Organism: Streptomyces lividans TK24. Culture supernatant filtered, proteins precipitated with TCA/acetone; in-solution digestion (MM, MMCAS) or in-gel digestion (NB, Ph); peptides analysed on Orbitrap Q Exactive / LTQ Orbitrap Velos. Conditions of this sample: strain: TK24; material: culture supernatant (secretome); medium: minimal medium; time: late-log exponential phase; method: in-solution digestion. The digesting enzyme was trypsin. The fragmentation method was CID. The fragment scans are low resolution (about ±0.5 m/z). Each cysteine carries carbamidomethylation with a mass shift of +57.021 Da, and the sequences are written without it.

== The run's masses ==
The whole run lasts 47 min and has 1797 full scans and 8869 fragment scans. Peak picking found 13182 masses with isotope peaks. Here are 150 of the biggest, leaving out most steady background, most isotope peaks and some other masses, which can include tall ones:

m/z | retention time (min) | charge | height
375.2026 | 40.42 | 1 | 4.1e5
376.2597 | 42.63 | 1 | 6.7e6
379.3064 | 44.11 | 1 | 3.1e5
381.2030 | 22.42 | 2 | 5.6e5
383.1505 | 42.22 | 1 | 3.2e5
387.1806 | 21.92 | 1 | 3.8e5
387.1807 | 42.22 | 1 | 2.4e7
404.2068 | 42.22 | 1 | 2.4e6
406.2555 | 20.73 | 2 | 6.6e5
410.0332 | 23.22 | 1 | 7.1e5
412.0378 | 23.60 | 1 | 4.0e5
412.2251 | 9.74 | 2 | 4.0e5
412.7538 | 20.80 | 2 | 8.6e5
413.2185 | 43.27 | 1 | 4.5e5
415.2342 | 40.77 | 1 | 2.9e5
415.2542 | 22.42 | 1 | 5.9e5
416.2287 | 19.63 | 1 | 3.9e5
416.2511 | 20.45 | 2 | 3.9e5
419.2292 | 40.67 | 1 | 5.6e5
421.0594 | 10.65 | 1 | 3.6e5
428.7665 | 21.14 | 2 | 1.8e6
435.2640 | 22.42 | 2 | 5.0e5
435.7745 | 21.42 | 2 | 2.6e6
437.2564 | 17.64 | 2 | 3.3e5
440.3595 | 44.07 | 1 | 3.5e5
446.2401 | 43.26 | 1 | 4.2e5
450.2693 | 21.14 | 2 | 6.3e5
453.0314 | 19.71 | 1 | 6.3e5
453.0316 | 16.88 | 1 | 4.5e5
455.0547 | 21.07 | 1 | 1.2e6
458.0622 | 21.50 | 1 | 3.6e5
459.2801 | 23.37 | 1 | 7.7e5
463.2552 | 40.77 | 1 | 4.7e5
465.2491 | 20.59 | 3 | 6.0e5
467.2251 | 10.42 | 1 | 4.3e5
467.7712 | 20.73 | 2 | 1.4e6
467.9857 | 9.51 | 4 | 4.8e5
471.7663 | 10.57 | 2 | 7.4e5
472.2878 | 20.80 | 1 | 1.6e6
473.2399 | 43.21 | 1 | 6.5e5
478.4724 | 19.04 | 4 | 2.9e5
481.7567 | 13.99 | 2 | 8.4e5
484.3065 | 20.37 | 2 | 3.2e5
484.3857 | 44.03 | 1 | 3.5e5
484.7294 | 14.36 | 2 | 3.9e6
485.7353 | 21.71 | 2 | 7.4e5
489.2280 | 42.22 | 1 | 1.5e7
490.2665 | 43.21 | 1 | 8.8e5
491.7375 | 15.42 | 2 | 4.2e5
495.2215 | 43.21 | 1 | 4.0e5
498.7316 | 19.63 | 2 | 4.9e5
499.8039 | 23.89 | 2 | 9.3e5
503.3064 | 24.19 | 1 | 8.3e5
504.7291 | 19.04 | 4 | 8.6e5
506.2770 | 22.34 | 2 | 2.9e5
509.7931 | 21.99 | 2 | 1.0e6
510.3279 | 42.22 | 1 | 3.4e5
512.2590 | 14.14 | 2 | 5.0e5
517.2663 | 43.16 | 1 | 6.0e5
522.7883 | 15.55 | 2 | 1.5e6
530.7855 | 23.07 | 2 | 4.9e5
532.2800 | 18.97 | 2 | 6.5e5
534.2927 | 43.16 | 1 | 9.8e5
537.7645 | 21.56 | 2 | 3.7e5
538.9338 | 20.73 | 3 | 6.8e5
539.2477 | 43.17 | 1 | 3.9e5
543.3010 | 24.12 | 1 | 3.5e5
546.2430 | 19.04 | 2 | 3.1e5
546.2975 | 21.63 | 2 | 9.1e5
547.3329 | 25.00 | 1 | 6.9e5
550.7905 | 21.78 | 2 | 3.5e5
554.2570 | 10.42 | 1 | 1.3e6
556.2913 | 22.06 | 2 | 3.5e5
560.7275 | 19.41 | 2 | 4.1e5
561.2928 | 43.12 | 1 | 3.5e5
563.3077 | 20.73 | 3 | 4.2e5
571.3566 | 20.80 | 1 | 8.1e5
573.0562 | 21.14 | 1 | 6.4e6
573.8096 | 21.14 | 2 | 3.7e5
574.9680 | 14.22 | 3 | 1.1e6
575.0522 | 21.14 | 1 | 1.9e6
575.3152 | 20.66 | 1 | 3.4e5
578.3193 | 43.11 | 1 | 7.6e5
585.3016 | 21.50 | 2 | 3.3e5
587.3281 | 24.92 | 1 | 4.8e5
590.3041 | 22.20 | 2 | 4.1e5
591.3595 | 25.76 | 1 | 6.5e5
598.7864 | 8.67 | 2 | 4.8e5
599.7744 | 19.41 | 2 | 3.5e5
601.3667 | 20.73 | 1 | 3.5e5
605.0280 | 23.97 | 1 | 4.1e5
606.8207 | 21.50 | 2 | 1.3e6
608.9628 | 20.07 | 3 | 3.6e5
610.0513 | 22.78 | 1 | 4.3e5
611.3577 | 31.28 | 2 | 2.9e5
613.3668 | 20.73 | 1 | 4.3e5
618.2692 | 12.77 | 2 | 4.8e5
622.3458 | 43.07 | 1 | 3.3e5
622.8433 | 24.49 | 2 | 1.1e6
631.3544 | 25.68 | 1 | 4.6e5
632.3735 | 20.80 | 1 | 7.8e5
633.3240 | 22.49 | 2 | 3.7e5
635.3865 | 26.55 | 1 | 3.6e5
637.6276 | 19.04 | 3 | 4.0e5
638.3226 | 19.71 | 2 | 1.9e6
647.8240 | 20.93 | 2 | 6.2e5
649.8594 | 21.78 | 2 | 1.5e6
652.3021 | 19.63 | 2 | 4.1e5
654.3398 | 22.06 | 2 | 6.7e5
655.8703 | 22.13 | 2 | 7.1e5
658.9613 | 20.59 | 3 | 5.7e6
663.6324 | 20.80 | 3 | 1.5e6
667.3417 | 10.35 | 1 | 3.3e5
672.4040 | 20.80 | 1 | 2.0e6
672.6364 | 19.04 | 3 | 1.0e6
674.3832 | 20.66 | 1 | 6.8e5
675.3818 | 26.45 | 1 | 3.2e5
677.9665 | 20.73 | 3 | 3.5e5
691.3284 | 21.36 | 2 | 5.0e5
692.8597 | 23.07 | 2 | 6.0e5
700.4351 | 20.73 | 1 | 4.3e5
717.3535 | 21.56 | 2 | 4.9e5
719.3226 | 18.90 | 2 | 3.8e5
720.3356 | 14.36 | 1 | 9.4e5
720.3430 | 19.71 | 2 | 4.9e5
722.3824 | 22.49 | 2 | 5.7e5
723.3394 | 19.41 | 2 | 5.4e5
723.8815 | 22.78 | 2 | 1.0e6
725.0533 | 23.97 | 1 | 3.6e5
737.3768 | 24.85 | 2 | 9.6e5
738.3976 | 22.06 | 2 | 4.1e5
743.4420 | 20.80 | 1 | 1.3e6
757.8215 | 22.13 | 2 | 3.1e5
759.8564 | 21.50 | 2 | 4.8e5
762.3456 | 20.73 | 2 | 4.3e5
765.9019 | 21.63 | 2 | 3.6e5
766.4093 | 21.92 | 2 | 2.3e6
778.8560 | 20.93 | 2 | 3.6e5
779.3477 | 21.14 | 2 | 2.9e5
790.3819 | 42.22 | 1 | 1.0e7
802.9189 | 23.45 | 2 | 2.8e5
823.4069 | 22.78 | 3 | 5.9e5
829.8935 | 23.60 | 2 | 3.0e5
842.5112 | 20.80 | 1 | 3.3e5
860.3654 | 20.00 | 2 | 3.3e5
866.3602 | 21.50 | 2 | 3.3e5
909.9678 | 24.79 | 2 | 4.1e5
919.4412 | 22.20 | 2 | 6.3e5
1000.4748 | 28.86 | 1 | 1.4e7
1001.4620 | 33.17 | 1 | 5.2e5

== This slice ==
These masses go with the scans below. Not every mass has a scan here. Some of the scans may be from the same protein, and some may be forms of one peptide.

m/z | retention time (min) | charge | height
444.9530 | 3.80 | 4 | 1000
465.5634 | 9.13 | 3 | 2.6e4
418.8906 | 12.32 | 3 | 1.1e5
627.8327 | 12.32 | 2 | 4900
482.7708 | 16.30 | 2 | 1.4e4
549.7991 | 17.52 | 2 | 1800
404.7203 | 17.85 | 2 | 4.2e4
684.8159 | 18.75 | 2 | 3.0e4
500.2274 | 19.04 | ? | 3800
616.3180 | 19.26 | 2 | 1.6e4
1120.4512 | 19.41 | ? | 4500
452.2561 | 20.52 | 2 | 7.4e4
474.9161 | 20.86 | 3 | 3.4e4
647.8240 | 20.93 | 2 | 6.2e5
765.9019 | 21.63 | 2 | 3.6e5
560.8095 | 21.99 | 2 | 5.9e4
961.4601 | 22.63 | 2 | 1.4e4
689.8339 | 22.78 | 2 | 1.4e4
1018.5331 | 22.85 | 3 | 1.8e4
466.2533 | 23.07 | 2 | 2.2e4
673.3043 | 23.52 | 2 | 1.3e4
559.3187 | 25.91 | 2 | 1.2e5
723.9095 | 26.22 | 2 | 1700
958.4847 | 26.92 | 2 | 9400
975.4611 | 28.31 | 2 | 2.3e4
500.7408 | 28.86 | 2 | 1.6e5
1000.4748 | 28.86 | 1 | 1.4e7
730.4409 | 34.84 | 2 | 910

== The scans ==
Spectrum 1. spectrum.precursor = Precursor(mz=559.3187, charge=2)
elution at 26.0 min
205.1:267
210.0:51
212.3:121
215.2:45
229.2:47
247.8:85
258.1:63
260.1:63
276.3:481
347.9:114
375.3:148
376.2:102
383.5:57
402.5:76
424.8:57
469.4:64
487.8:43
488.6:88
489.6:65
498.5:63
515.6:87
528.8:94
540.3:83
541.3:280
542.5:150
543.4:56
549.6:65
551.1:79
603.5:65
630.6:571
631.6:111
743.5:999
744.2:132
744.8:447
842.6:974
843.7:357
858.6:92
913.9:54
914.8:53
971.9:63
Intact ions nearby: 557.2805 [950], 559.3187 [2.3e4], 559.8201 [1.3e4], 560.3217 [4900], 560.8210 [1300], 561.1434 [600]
What each peak is:
* 402.5 = y4
* 515.6 = y5 +L
* 630.6 = y6 +D
* 743.5 = y7 +I
* 842.6 = y8 +V
* 913.9 = y9 +A
* 205.1 = b2 +M(ox)G
* 276.3 = b3 +A
* 375.3 = b4 +V
* 488.6 = b5 +I
* 603.5 = b6 +D
* 858.6 = b9 +LAA
* 971.9 = b10 +L
* 498.5 = y5-NH3
* 631.6 = y6+i
* 843.7 = y8+i
Sequences that fit:
- M(ox)GAVIDLAALK, probability 0.99
Source protein: Secreted protein (SLIV_23230, A0ABN4DXZ7)

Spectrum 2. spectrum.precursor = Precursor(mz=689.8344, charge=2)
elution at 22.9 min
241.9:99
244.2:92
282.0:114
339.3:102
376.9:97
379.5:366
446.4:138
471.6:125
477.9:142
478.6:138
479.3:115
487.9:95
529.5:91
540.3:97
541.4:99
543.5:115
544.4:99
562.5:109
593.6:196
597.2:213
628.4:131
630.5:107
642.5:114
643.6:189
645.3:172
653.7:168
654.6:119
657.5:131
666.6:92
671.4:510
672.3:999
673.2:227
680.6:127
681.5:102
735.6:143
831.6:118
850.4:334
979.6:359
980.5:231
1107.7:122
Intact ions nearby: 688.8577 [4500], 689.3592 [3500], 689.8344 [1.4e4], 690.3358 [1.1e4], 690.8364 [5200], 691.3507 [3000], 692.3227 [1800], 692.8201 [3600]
What each peak is:
* 379.5 = y3 +FGR
* 478.6 = y4 +V
* 593.6 = y5 +D
* 850.4 = y7 +QE
* 979.6 = y8 +E
* 1107.7 = y9 +Q
* 529.5 = b5
* 657.5 = b6 +Q
* 244.2 = a3
* 980.5 = y8+i
Sequences that fit:
- ASLQEQEDVFGR, probability 0.99
Source protein: Deferrochelatase (SLIV_26340, A0ABF7PG09)

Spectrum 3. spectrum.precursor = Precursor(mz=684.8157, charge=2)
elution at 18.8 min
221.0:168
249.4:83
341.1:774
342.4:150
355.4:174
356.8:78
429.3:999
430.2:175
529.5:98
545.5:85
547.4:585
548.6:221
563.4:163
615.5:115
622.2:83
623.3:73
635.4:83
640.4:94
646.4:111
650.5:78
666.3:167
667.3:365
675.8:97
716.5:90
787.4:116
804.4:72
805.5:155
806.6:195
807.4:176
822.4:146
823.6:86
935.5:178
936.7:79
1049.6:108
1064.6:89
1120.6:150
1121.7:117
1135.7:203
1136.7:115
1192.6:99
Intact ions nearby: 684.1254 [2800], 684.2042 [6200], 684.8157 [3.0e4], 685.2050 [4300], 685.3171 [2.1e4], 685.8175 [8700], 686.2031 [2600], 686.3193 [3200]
What each peak is:
* 547.4 = y6
* 646.4 = y7 +V
* 806.6 = y8 +C
* 935.5 = y9 +E
* 1049.6 = y10 +N
* 1120.6 = y11 +A
* 563.4 = b5
* 822.4 = b7 +CV
* 1064.6 = b9 +KN
* 1135.7 = b10 +A
* 1192.6 = b11 +G
* 640.4 = b12²⁺ +S
* 545.5 = b5-H2O
* 804.4 = b7-H2O
* 675.8 = p-H2O²⁺
* 548.6 = y6+i
* 823.6 = b7+i
* 1121.7 = y11+i
* 1136.7 = b10+i
Sequences that fit:
- TFANECVKNAGSA, probability 0.99
Source protein: Protease inhibitor (sti1, P61153)

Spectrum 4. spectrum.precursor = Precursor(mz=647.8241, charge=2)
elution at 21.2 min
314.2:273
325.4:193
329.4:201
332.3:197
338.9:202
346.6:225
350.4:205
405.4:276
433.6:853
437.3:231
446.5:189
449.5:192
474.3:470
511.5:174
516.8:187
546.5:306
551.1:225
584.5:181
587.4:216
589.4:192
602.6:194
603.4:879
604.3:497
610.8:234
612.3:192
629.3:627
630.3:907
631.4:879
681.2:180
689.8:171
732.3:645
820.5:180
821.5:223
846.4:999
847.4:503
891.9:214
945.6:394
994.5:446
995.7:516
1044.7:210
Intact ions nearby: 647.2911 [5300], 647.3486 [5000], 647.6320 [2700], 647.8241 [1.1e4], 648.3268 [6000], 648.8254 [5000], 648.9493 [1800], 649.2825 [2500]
What each peak is:
* 433.6 = y4
* 546.5 = y5 +I
* 603.4 = y6 +G
* 732.3 = y7 +E
* 846.4 = y8 +N
* 945.6 = y9 +V
* 1044.7 = y10 +V
* 350.4 = b3 +YSV
* 449.5 = b4 +V
* 329.4 = y3-NH3
* 332.3 = b3-H2O
* 847.4 = y8+i
Sequences that fit:
- YSVVNEGISGNR, probability 0.99
Source protein: Secreted protein (SLIV_23230, A0ABN4DXZ7)

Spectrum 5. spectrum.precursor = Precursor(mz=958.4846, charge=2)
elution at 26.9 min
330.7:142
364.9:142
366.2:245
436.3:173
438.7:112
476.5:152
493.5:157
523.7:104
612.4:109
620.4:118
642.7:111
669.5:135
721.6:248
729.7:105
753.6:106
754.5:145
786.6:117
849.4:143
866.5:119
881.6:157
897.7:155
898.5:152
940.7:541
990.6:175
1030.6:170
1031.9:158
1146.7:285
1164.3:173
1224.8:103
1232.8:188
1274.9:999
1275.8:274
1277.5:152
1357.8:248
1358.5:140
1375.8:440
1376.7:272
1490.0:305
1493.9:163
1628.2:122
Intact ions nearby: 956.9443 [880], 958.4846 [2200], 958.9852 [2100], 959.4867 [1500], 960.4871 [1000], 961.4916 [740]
What each peak is:
* 476.5 = y4
* 753.6 = y7 +GGY
* 1030.6 = y10 +GGY
* 1274.9 = y12 +PF
* 1375.8 = y13 +T
* 642.7 = b7
* 1357.8 = y13-H2O
* 786.6 = y15-H2O²⁺
* 523.7 = b6-H2O
* 721.6 = b8-H2O
* 1275.8 = y12+i
* 1376.7 = y13+i
Sequences that fit:
- VVGATITPFGGYGGYTEAR, probability 0.90
Source protein: Secreted protein (SLIV_23230, A0ABN4DXZ7)

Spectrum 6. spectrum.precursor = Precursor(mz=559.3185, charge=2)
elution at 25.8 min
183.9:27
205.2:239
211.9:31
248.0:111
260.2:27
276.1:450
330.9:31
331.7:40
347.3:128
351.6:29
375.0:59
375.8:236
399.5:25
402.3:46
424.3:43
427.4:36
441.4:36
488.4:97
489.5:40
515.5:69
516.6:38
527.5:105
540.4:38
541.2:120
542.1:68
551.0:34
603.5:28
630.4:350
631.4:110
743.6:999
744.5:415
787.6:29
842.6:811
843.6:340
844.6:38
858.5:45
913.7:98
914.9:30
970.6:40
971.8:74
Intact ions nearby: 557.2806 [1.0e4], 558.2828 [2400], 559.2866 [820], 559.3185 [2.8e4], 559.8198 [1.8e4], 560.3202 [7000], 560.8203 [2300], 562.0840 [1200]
The same precursor as scan 1 and at about the same time. Recurring here: scan 1's b6, b9, y4, y5, y6, y7, y8 and y9.
What each peak is:
* 260.2 = y2 +LK
* 402.3 = y4 +AA
* 515.5 = y5 +L
* 630.4 = y6 +D
* 743.6 = y7 +I
* 842.6 = y8 +V
* 913.7 = y9 +A
* 970.6 = y10 +G
* 205.2 = b2 +M(ox)G
* 276.1 = b3 +A
* 488.4 = b5 +VI
* 603.5 = b6 +D
* 787.6 = b8 +LA
* 858.5 = b9 +A
* 347.3 = a4
* 489.5 = b5+i
* 631.4 = y6+i
* 744.5 = y7+i
* 843.6 = y8+i
* 914.9 = y9+i
Sequences that fit:
- M(ox)GAVIDLAALK, probability 0.99
Source protein: Secreted protein (SLIV_23230, A0ABN4DXZ7)

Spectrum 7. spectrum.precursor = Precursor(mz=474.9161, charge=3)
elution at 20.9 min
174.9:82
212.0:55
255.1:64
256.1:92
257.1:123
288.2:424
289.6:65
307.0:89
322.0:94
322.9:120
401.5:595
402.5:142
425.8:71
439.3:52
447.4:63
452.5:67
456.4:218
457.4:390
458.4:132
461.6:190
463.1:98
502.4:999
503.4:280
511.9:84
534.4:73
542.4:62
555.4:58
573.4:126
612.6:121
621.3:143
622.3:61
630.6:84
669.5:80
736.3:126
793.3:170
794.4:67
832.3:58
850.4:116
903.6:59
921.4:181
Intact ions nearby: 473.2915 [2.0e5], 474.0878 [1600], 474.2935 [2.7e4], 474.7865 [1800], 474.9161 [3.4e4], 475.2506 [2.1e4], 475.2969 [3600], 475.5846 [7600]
What each peak is:
* 288.2 = y2 +LR
* 502.4 = y4 +TL
* 573.4 = y5 +A
* 401.5 = y8²⁺ +N(deam)GG
* 534.4 = b5
* 621.3 = b6 +S
* 736.3 = b7 +N(deam)
* 793.3 = b8 +G
* 850.4 = b9 +G
* 425.8 = b9²⁺
* 921.4 = b10 +A
* 461.6 = b10²⁺
* 511.9 = b11²⁺ +T
* 555.4 = y5-H2O
* 669.5 = y7-H2O
* 542.4 = y11-H2O²⁺
* 832.3 = b9-H2O
* 503.4 = y4+i
* 622.3 = b6+i
* 794.4 = b8+i
Sequences that fit:
- LAHPDSN(deam)GGATLLR, probability 0.95
Source protein: Deferrochelatase (SLIV_26340, A0ABF7PG09)

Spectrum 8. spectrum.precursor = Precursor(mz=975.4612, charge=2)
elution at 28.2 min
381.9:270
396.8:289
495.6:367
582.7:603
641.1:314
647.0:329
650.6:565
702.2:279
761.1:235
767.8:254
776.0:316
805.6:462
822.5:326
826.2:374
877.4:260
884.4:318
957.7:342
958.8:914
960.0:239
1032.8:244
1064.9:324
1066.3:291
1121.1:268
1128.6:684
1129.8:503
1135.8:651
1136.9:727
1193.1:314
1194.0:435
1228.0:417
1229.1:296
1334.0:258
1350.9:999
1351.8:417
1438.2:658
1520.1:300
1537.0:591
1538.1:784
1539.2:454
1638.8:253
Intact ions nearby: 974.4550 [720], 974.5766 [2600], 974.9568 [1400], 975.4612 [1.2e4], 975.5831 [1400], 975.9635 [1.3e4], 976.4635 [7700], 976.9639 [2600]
Relative to scan 3, this peptide measures about 581.29 Da heavier. Recurring here: that scan's b7, b9 and b10. Moved by the same mass: scan 3's y6 to 1128.6 (y11 here), y7 to 1228.0 (y12 here).
What each peak is:
* 1128.6 = y11
* 1228.0 = y12 +V
* 822.5 = b7
* 1064.9 = b9 +KN
* 1135.8 = b10 +A
* 1350.9 = b13 +GSA
* 1537.0 = b15 +SV
* 805.6 = b7-NH3
* 1334.0 = b13-NH3
* 1229.1 = y12+i
* 1351.8 = b13+i
Sequences that fit:
- TFANECVKNAGSASVFTF, probability 0.90
Source protein: Protease inhibitor (sti1, P61153)

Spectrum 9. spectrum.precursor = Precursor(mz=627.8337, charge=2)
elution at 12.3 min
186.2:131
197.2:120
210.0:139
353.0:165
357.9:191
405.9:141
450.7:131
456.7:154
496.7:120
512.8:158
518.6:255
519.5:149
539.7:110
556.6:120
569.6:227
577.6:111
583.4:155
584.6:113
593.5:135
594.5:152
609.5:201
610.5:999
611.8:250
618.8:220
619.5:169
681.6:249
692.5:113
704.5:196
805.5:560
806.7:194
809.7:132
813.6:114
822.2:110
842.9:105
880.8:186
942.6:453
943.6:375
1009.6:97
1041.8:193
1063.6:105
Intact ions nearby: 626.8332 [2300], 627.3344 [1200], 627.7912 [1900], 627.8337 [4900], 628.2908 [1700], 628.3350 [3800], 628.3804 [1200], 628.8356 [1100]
What each peak is:
* 704.5 = y8
* 353.0 = y8²⁺
* 805.5 = y9 +T
* 942.6 = y10 +H
* 1009.6 = b11
* 197.2 = b2-NH3
* 1063.6 = b12-NH3
* 186.2 = a2
* 610.5 = a6
* 618.8 = p-H2O²⁺
Sequences that fit:
- NVVHTSVGGTGAR, probability 0.99
Source protein: Secreted protein (SLIV_23230, A0ABN4DXZ7)

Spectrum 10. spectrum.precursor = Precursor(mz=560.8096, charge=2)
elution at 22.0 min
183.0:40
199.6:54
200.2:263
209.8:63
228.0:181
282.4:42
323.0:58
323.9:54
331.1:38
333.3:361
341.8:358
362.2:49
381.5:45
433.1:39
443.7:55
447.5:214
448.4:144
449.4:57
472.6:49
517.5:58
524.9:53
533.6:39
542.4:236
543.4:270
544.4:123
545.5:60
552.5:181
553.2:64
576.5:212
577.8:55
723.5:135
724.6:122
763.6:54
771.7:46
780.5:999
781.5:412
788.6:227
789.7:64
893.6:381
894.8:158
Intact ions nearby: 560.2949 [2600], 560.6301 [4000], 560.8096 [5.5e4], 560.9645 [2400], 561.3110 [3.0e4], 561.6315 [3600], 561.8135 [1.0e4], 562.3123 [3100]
What each peak is:
* 333.3 = y3 +GTR
* 576.5 = y5 +KD
* 723.5 = y6 +F
* 780.5 = y7 +G
* 893.6 = y8 +L
* 447.5 = y8²⁺
* 788.6 = b7
* 200.2 = a2
* 517.5 = a5
* 781.5 = y7+i
* 789.7 = b7+i
* 894.8 = y8+i
Sequences that fit:
- NLLGFKDGTR, probability 0.99
Source protein: Deferrochelatase (SLIV_26340, A0ABF7PG09)

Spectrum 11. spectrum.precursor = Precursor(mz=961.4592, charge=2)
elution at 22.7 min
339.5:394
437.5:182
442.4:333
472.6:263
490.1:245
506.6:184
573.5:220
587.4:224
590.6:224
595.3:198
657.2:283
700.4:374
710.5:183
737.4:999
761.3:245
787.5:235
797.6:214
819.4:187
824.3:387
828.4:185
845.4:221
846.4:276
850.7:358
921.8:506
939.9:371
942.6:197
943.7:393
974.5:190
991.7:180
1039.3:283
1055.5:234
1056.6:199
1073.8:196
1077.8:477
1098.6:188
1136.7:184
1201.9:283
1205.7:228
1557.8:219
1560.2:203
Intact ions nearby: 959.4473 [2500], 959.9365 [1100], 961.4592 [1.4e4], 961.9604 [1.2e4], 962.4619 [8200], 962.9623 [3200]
What each peak is:
* 590.6 = y5
* 737.4 = y6 +F
* 850.7 = y7 +L
* 1077.8 = y9 +QV
* 1205.7 = y10 +Q
* 824.3 = y14²⁺
* 845.4 = b7
* 573.5 = y5-NH3
* 442.4 = b4-H2O
* 700.4 = b6-NH3
* 828.4 = b7-NH3
* 1055.5 = b9-NH3
* 1557.8 = b13-H2O
* 1056.6 = b9-NH3+i
Sequences that fit:
- QM(ox)SPEQQQVLFENTAR, probability 0.90
Source protein: Catalase (katA3, A0ABN4EFQ7)

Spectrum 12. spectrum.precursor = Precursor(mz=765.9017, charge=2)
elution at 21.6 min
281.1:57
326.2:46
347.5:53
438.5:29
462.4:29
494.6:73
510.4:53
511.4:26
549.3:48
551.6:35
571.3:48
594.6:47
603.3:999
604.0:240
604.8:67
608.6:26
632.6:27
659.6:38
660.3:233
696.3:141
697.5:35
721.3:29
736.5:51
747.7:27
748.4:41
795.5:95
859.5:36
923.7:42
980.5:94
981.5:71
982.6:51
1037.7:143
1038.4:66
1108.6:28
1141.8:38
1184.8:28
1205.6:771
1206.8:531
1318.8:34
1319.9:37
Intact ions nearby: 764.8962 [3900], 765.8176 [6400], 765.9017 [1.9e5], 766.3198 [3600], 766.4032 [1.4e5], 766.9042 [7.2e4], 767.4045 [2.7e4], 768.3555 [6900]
What each peak is:
* 462.4 = y4
* 549.3 = y5 +S
* 696.3 = y6 +M(ox)
* 795.5 = y7 +V
* 923.7 = y8 +Q
* 980.5 = y9 +G
* 1037.7 = y10 +G
* 1108.6 = y11 +A
* 1205.6 = y12 +P
* 603.3 = y12²⁺
* 1318.8 = y13 +I
* 660.3 = y13²⁺
* 326.2 = b3 +VII
* 494.6 = b5 +PA
* 551.6 = b6 +G
* 608.6 = b7 +G
* 736.5 = b8 +Q
* 1184.8 = b12
* 697.5 = y6+i
* 981.5 = y9+i
* 1206.8 = y12+i
Sequences that fit:
- VIIPAGGQVM(ox)SDTAR, probability 0.99
Source protein: Secreted protein (SLIV_23230, A0ABN4DXZ7)

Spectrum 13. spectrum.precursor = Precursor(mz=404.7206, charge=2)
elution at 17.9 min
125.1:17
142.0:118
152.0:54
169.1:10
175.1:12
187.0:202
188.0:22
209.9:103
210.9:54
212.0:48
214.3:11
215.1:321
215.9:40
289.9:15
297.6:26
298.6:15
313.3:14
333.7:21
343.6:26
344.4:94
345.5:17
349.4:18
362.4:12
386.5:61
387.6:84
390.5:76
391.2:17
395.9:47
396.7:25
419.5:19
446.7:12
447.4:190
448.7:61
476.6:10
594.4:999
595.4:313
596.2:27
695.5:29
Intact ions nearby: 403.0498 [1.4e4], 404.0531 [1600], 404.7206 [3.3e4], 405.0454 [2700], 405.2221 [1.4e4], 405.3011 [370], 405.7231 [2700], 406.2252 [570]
What each peak is:
* 390.5 = y4
* 447.4 = y5 +G
* 594.4 = y6 +F
* 695.5 = y7 +T
* 215.1 = b2 +LT
* 187.0 = y4-H2O²⁺
* 344.4 = b3-H2O
* 395.9 = p-H2O²⁺
* 595.4 = y6+i
Sequences that fit:
- LTFGGSAR, probability 0.99
Source protein: Secreted protein (SLIV_23230, A0ABN4DXZ7)

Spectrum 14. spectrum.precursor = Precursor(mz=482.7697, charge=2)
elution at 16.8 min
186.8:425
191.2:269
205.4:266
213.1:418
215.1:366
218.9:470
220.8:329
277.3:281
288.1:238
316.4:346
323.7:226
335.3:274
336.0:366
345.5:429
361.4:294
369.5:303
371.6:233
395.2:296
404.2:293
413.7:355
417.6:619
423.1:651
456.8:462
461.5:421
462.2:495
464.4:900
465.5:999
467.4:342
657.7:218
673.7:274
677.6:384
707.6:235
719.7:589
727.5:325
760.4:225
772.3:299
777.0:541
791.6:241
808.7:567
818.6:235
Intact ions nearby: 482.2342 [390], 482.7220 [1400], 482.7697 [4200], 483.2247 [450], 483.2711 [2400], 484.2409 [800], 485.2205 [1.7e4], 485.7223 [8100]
What each peak is:
* 808.7 = y8
* 772.3 = b8-H2O
Sequences that fit:
- RLTFGGSAR, probability 0.95
Source protein: Secreted protein (SLIV_23230, A0ABN4DXZ7)

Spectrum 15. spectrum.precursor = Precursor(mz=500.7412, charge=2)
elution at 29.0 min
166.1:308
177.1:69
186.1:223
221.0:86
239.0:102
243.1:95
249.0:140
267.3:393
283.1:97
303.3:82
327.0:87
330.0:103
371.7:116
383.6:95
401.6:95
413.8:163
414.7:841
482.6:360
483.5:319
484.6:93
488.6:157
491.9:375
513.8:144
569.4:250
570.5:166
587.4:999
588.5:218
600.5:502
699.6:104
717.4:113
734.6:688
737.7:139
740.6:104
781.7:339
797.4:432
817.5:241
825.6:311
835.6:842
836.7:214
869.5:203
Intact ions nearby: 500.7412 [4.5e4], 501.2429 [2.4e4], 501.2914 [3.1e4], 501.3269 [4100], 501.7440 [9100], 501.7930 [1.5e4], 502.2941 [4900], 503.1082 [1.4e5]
What each peak is:
* 166.1 = y1 +F
* 267.3 = y2 +T
* 600.5 = y5 +SVF
* 186.1 = b2 +NA
* 243.1 = b3 +G
* 587.4 = b7
* 734.6 = b8 +F
* 835.6 = b9 +T
* 740.6 = y7-H2O
* 569.4 = b7-H2O
* 717.4 = b8-NH3
* 817.5 = b9-H2O
* 491.9 = p-H2O²⁺
* 588.5 = b7+i
* 836.7 = b9+i
Sequences that fit:
- NAGSASVFTF, probability 0.99
Source protein: Protease inhibitor (sti1, P61153)

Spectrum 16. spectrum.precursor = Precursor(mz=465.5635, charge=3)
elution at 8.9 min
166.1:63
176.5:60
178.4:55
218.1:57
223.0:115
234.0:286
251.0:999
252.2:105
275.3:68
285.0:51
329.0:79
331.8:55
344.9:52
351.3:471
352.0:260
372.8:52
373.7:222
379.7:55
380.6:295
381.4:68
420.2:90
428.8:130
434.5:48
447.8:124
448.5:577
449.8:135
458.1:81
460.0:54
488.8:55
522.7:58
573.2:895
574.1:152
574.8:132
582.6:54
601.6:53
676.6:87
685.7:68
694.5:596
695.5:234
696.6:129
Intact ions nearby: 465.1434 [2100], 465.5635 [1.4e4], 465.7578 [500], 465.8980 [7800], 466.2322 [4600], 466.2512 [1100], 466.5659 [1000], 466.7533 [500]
What each peak is:
* 373.7 = y3 +TPR
* 351.3 = y6²⁺ +GRD
* 573.2 = y11²⁺
* 380.6 = b3 +LHE
* 522.7 = b5 +AA
* 694.5 = b7 +GD
* 676.6 = b7-H2O
* 460.0 = p-H2O³⁺
* 381.4 = b3+i
* 695.5 = b7+i
Sequences that fit:
- LHEAAGDGRDTPR, probability 0.75
Source protein: Secreted protein (SLIV_23230, A0ABN4DXZ7), if the peptide is right

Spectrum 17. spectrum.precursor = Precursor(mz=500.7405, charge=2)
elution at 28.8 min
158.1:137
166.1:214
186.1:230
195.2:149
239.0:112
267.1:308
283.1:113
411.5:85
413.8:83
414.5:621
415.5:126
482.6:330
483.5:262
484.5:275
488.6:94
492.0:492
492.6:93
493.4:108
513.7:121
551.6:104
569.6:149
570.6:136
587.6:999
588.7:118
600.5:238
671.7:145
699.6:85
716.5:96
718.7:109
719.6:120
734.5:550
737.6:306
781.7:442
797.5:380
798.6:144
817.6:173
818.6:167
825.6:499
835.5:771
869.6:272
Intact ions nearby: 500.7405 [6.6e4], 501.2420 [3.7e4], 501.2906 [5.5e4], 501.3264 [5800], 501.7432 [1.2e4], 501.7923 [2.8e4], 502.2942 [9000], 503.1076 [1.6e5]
Same precursor as scan 15 and at about the same time. The peaks in common include that scan's b2, b7, b8, b9, y1, y2 and y5.
What each peak is:
* 166.1 = y1 +F
* 267.1 = y2 +T
* 414.5 = y3 +F
* 600.5 = y5 +SV
* 671.7 = y6 +A
* 186.1 = b2 +NA
* 587.6 = b7
* 734.5 = b8 +F
* 835.5 = b9 +T
* 716.5 = b8-H2O
* 817.6 = b9-H2O
* 158.1 = a2
* 492.0 = p-H2O²⁺
* 415.5 = y3+i
* 588.7 = b7+i
Sequences that fit:
- NAGSASVFTF, probability 0.99
Source protein: Protease inhibitor (sti1, P61153)

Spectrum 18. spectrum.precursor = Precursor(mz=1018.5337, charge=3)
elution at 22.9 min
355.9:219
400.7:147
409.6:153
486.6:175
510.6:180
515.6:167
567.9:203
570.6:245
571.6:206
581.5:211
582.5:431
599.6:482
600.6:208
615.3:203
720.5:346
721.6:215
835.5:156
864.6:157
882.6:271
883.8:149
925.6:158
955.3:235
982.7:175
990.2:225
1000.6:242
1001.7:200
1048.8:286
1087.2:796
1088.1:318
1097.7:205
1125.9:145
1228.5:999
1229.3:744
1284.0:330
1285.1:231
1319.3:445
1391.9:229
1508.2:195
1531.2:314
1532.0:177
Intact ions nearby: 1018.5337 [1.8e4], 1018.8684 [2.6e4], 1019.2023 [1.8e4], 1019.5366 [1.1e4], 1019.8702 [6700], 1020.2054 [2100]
What each peak is:
* 720.5 = y7
* 835.5 = y8 +D
* 1228.5 = y25²⁺
* 1391.9 = y29²⁺
* 599.6 = b7
* 882.6 = b10 +PAD
* 581.5 = b7-H2O
* 864.6 = b10-H2O
* 600.6 = b7+i
* 883.8 = b10+i
Sequences that fit:
- IASAGAQPADPTTGNTAPNATVVIDKATVSKS, probability 0.60
Source protein: Peptidyl-prolyl cis-trans isomerase (SLIV_30220, A0ABN4E1J8), if the peptide is right

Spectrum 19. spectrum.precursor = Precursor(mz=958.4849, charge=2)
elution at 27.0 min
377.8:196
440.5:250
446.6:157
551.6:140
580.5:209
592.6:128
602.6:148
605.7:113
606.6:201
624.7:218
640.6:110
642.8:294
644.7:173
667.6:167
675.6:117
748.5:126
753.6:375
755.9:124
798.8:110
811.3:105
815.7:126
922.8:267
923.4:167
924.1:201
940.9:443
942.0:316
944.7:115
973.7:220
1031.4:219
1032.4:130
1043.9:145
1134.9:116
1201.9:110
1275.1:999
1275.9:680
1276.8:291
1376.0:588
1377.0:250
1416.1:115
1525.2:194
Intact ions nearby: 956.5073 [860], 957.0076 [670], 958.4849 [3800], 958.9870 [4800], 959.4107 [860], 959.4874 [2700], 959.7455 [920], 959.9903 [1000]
Same precursor as scan 5 and at about the same time. The peaks in common include that scan's b7, y7, y12 and y13.
What each peak is:
* 753.6 = y7
* 973.7 = y9 +GY
* 1275.1 = y12 +PFG
* 1376.0 = y13 +T
* 642.8 = b7
* 624.7 = b7-H2O
* 1275.9 = y12+i
* 1377.0 = y13+i
Sequences that fit:
- VVGATITPFGGYGGYTEAR, probability 0.60
Source protein: Secreted protein (SLIV_23230, A0ABN4DXZ7), if the peptide is right

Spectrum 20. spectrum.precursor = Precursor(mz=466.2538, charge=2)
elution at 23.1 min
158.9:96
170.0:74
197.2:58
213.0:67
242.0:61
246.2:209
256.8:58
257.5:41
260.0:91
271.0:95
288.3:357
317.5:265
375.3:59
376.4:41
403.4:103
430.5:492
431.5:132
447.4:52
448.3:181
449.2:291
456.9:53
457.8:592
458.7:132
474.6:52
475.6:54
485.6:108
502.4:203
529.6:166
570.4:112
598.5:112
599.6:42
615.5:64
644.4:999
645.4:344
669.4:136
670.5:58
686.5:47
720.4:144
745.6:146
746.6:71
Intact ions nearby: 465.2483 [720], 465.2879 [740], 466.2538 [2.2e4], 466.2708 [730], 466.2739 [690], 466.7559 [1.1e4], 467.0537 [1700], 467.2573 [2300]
What each peak is:
* 246.2 = y2 +AR
* 317.5 = y3 +A
* 430.5 = y4 +L
* 529.6 = y5 +V
* 644.4 = y6 +D
* 745.6 = y7 +T
* 288.3 = b2 +WT
* 403.4 = b3 +D
* 502.4 = b4 +V
* 615.5 = b5 +L
* 686.5 = b6 +A
* 375.3 = a3
* 431.5 = y4+i
* 645.4 = y6+i
* 746.6 = y7+i
Sequences that fit:
- WTDVLAAR, probability 0.99
Source protein: Secreted protein (SLIV_23230, A0ABN4DXZ7)

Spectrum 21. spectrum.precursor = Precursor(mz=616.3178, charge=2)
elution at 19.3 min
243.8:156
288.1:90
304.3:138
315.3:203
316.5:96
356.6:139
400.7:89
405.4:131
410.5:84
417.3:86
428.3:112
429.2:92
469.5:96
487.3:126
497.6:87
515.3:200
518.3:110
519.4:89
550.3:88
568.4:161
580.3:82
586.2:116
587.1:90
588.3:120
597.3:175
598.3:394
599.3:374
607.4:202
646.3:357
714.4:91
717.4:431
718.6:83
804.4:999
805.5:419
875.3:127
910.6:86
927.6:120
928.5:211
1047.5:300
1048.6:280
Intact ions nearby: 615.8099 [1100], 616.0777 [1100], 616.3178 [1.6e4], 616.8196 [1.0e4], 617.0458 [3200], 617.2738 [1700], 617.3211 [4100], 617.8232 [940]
What each peak is:
* 304.3 = y2 +ER
* 417.3 = y3 +I
* 518.3 = y4 +T
* 646.3 = y5 +Q
* 717.4 = y6 +A
* 804.4 = y7 +S
* 875.3 = y8 +A
* 1047.5 = y10 +DG
* 428.3 = b5
* 515.3 = b6 +S
* 586.2 = b7 +A
* 714.4 = b8 +Q
* 928.5 = b10 +TI
* 568.4 = b7-H2O
* 607.4 = p-H2O²⁺
* 805.5 = y7+i
Sequences that fit:
- AIDGASAQTIER, probability 0.99
Source protein: Catalase (katA3, A0ABN4EFQ7)

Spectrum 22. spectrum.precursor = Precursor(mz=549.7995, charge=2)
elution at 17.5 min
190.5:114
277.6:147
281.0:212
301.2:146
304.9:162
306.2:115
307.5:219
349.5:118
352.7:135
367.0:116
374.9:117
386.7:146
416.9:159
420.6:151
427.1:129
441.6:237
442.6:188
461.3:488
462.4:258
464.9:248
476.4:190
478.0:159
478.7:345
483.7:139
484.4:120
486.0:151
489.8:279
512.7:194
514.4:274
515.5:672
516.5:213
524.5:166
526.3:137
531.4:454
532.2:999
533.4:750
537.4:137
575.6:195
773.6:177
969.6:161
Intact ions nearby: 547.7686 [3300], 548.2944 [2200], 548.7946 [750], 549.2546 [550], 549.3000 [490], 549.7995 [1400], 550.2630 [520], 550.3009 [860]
What each peak is:
* 476.4 = y4
* 575.6 = y5 +V
* 773.6 = y7 +PT
* 524.5 = b6
Sequences that fit:
- NGPGPTVTVTR, probability 0.50
Source protein: Lipoprotein (SLIV_24935, A0ABM5R6F9), if the peptide is right

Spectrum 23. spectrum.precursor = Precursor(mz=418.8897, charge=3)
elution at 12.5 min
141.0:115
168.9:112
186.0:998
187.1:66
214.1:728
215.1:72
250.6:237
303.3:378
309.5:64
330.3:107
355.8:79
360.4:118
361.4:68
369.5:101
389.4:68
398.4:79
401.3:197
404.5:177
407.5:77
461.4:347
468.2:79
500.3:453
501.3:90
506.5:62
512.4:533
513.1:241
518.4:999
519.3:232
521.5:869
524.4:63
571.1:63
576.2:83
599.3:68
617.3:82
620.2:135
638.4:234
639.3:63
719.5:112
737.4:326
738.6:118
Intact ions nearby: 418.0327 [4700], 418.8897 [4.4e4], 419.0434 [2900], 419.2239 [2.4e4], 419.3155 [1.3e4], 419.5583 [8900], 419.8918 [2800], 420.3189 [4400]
What each peak is:
* 303.3 = y3 +GAR
* 404.5 = y4 +T
* 461.4 = y5 +G
* 518.4 = y6 +G
* 617.3 = y7 +V
* 309.5 = y7²⁺
* 521.5 = y11²⁺
* 571.1 = y12²⁺ +V
* 214.1 = b2 +NV
* 638.4 = b6
* 737.4 = b7 +V
* 369.5 = b7²⁺
* 719.5 = b7-H2O
* 360.4 = b7-H2O²⁺
* 186.0 = a2
* 519.3 = y6+i
* 639.3 = b6+i
* 738.6 = b7+i
Sequences that fit:
- NVVHTSVGGTGAR, probability 0.99
Source protein: Secreted protein (SLIV_23230, A0ABN4DXZ7)

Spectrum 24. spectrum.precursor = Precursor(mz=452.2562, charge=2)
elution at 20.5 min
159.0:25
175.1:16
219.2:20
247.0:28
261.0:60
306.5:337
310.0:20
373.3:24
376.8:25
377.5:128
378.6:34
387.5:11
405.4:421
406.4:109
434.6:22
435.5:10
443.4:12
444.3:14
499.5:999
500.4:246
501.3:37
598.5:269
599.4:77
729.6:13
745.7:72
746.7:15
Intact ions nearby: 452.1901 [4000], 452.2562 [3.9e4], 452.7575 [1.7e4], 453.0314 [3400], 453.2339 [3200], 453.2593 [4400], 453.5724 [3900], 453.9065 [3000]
What each peak is:
* 499.5 = y4
* 598.5 = y5 +V
* 745.7 = y6 +F
* 373.3 = y6²⁺
* 159.0 = b2 +TG
* 306.5 = b3 +F
* 405.4 = b4 +V
* 729.6 = b7 +PVQ
* 406.4 = b4+i
* 500.4 = y4+i
* 599.4 = y5+i
* 746.7 = y6+i
Sequences that fit:
- TGFVPVQR, probability 0.98
Source protein: Deferrochelatase (SLIV_26340, A0ABF7PG09)

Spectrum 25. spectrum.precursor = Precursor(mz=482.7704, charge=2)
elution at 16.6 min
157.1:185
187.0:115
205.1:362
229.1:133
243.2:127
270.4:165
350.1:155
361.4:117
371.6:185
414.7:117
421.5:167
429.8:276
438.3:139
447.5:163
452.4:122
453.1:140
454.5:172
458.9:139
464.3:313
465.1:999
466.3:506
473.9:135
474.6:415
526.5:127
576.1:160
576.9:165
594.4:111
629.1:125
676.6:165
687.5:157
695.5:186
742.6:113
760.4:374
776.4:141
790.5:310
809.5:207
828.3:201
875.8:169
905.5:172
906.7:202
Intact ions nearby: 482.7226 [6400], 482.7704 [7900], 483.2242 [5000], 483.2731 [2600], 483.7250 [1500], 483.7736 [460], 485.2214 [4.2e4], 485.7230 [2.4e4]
Against scan 13, the neutral mass is about 156.10 Da heavier. Recurring here: that scan's y5, y6 and y7. Moved by the same mass: scan 13's b2 to 371.6 (b3 here).
What each peak is:
* 447.5 = y5
* 594.4 = y6 +F
* 695.5 = y7 +T
* 270.4 = b2 +RL
* 371.6 = b3 +T
* 790.5 = b8
* 473.9 = p-H2O²⁺
Sequences that fit:
- RLTFGGSAR, probability 0.95
Source protein: Secreted protein (SLIV_23230, A0ABN4DXZ7)

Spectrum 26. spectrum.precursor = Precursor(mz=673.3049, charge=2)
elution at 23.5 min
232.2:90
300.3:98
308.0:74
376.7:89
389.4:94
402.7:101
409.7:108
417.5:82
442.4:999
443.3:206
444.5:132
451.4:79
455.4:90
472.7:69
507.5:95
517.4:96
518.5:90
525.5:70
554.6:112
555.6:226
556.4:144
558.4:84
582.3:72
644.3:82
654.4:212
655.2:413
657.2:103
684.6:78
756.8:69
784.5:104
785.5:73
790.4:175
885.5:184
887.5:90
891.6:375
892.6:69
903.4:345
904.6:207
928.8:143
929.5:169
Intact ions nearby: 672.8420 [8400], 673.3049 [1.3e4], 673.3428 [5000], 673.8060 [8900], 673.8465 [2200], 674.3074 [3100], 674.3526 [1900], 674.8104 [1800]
What each peak is:
* 232.2 = y2 +GR
* 517.4 = y5 +DGL
* 790.4 = y8 +DGT
* 891.6 = y9 +T
* 455.4 = b4
* 556.4 = b5 +T
* 554.6 = y11-H2O²⁺
* 892.6 = y9+i
Sequences that fit:
- GYSFTDGTDGLGR, probability 0.99
Source protein: Deferrochelatase (SLIV_26340, A0ABF7PG09)

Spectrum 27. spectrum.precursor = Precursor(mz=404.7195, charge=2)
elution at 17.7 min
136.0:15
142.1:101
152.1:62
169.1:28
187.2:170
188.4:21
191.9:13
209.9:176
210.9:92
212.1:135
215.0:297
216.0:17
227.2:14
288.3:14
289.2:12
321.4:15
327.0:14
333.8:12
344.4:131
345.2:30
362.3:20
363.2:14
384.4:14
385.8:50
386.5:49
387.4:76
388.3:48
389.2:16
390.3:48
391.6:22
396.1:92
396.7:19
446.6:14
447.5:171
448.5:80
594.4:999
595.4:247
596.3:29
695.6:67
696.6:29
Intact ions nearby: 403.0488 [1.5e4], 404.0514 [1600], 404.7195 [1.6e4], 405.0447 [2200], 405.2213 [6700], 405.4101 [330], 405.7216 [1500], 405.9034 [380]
Same precursor as scan 13 and at about the same time. The peaks in common include scan 13's b2, y4, y5, y6 and y7.
What each peak is:
* 390.3 = y4
* 447.5 = y5 +G
* 594.4 = y6 +F
* 695.6 = y7 +T
* 215.0 = b2 +LT
* 344.4 = b3-H2O
* 187.2 = a2
* 396.1 = p-H2O²⁺
* 595.4 = y6+i
* 696.6 = y7+i
Sequences that fit:
- LTFGGSAR, probability 0.98
Source protein: Secreted protein (SLIV_23230, A0ABN4DXZ7)

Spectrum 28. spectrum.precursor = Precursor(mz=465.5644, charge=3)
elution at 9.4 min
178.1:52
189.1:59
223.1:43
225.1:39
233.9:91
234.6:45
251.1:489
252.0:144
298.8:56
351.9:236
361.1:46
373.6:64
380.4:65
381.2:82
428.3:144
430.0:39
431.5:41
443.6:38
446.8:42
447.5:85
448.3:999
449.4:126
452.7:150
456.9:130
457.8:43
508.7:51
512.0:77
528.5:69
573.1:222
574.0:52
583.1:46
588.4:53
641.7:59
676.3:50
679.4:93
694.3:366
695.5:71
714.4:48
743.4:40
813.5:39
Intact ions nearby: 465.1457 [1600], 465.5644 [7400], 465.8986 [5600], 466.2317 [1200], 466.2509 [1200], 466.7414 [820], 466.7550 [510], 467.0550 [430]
What each peak is:
* 573.1 = y11²⁺
* 641.7 = y12²⁺ +H
* 251.1 = b2 +LH
* 380.4 = b3 +E
* 694.3 = b7
* 512.0 = b10²⁺ +GRD
* 428.3 = y12³⁺ or y8-H2O²⁺
* 695.5 = b7+i
Sequences that fit:
- LHEAAGDGRDTPR, probability 0.90
Source protein: Secreted protein (SLIV_23230, A0ABN4DXZ7)

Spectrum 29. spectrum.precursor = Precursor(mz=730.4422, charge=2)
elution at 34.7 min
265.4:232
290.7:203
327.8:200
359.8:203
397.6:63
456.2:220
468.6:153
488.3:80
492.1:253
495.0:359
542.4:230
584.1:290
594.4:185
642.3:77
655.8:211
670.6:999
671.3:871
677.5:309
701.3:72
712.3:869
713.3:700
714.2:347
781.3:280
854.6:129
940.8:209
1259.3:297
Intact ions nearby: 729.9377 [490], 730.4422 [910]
What each peak is: no assignments
Sequences that fit: no reliable match

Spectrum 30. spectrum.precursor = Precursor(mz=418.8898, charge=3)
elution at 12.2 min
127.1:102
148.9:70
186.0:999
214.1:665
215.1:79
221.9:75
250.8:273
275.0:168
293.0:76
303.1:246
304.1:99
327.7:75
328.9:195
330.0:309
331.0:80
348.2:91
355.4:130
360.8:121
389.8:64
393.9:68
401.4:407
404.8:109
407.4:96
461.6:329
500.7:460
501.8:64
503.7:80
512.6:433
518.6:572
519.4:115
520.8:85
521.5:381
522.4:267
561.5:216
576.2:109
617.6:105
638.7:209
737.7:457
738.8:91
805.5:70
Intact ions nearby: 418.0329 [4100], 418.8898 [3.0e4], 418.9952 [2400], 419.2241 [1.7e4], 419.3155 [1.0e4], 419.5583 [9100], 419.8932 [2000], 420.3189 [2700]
Same precursor as scan 23 and at about the same time. Recurring here: that scan's b6, b7, y5, y6, y7 and y11²⁺.
What each peak is:
* 461.6 = y5
* 518.6 = y6 +G
* 617.6 = y7 +V
* 805.5 = y9 +TS
* 521.5 = y11²⁺ +VH
* 348.2 = y11³⁺
* 638.7 = b6
* 737.7 = b7 +V
* 519.4 = y6+i
* 738.8 = b7+i
Sequences that fit:
- NVVHTSVGGTGAR, probability 0.95
Source protein: Secreted protein (SLIV_23230, A0ABN4DXZ7)

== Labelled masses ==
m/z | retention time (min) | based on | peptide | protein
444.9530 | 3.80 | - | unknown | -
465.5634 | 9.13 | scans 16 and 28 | LHEAAGDGRDTPR | Secreted protein (A0ABN4DXZ7)
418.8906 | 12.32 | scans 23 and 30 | NVVHTSVGGTGAR | Secreted protein (A0ABN4DXZ7)
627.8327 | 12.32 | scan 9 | NVVHTSVGGTGAR | Secreted protein (A0ABN4DXZ7)
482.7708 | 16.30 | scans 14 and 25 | RLTFGGSAR | Secreted protein (A0ABN4DXZ7)
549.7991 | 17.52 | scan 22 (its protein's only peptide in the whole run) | NGPGPTVTVTR (uncertain) | Lipoprotein (A0ABM5R6F9), if the peptide is right (rests on one peptide)
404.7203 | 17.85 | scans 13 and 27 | LTFGGSAR | Secreted protein (A0ABN4DXZ7)
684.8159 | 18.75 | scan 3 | TFANECVKNAGSA | sti1
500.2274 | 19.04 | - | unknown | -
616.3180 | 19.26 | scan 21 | AIDGASAQTIER | katA3
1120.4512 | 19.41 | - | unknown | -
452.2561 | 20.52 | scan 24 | TGFVPVQR | Deferrochelatase (A0ABF7PG09)
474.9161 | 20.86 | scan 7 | LAHPDSN(deam)GGATLLR | Deferrochelatase (A0ABF7PG09)
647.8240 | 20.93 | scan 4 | YSVVNEGISGNR | Secreted protein (A0ABN4DXZ7)
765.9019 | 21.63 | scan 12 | VIIPAGGQVM(ox)SDTAR | Secreted protein (A0ABN4DXZ7)
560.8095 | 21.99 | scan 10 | NLLGFKDGTR | Deferrochelatase (A0ABF7PG09)
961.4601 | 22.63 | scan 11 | QM(ox)SPEQQQVLFENTAR | katA3
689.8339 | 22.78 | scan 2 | ASLQEQEDVFGR | Deferrochelatase (A0ABF7PG09)
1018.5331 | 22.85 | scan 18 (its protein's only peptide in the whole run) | IASAGAQPADPTTGNTAPNATVVIDKATVSKS (uncertain) | Peptidyl-prolyl cis-trans isomerase (A0ABN4E1J8), if the peptide is right (rests on one peptide)
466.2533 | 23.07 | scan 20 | WTDVLAAR | Secreted protein (A0ABN4DXZ7)
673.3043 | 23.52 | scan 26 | GYSFTDGTDGLGR | Deferrochelatase (A0ABF7PG09)
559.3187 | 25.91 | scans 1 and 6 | M(ox)GAVIDLAALK | Secreted protein (A0ABN4DXZ7)
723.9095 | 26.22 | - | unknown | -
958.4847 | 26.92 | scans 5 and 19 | VVGATITPFGGYGGYTEAR | Secreted protein (A0ABN4DXZ7)
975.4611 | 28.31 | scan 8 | TFANECVKNAGSASVFTF | sti1
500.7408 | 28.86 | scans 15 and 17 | NAGSASVFTF | sti1
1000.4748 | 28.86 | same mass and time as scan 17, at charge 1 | NAGSASVFTF | sti1
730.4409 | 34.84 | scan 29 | unknown | -

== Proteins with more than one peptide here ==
- Scans 1, 4, 5, 6, 9, 12, 13, 14, 20, 23, 25, 27, 28 and 30: 9 peptides of Secreted protein (SLIV_23230, A0ABN4DXZ7). These scans cover residues 95-107, 144-167, 260-292, 363-381 and 437-447 of its 454 residues. Scans 16 and 19 may belong here too.
- Scans 2, 7, 10, 24 and 26: 5 peptides of Deferrochelatase (SLIV_26340, A0ABF7PG09). These scans cover residues 233-242, 288-299, 329-342, 344-356 and 372-379 of its 420 residues.
- Scans 3, 8, 15 and 17: 3 peptides of Protease inhibitor (sti1, P61153). These scans cover residues 127-144 of its 144 residues.
- Scans 11 and 21: 2 peptides of Catalase (katA3, A0ABN4EFQ7). These scans cover residues 432-459 of its 487 residues.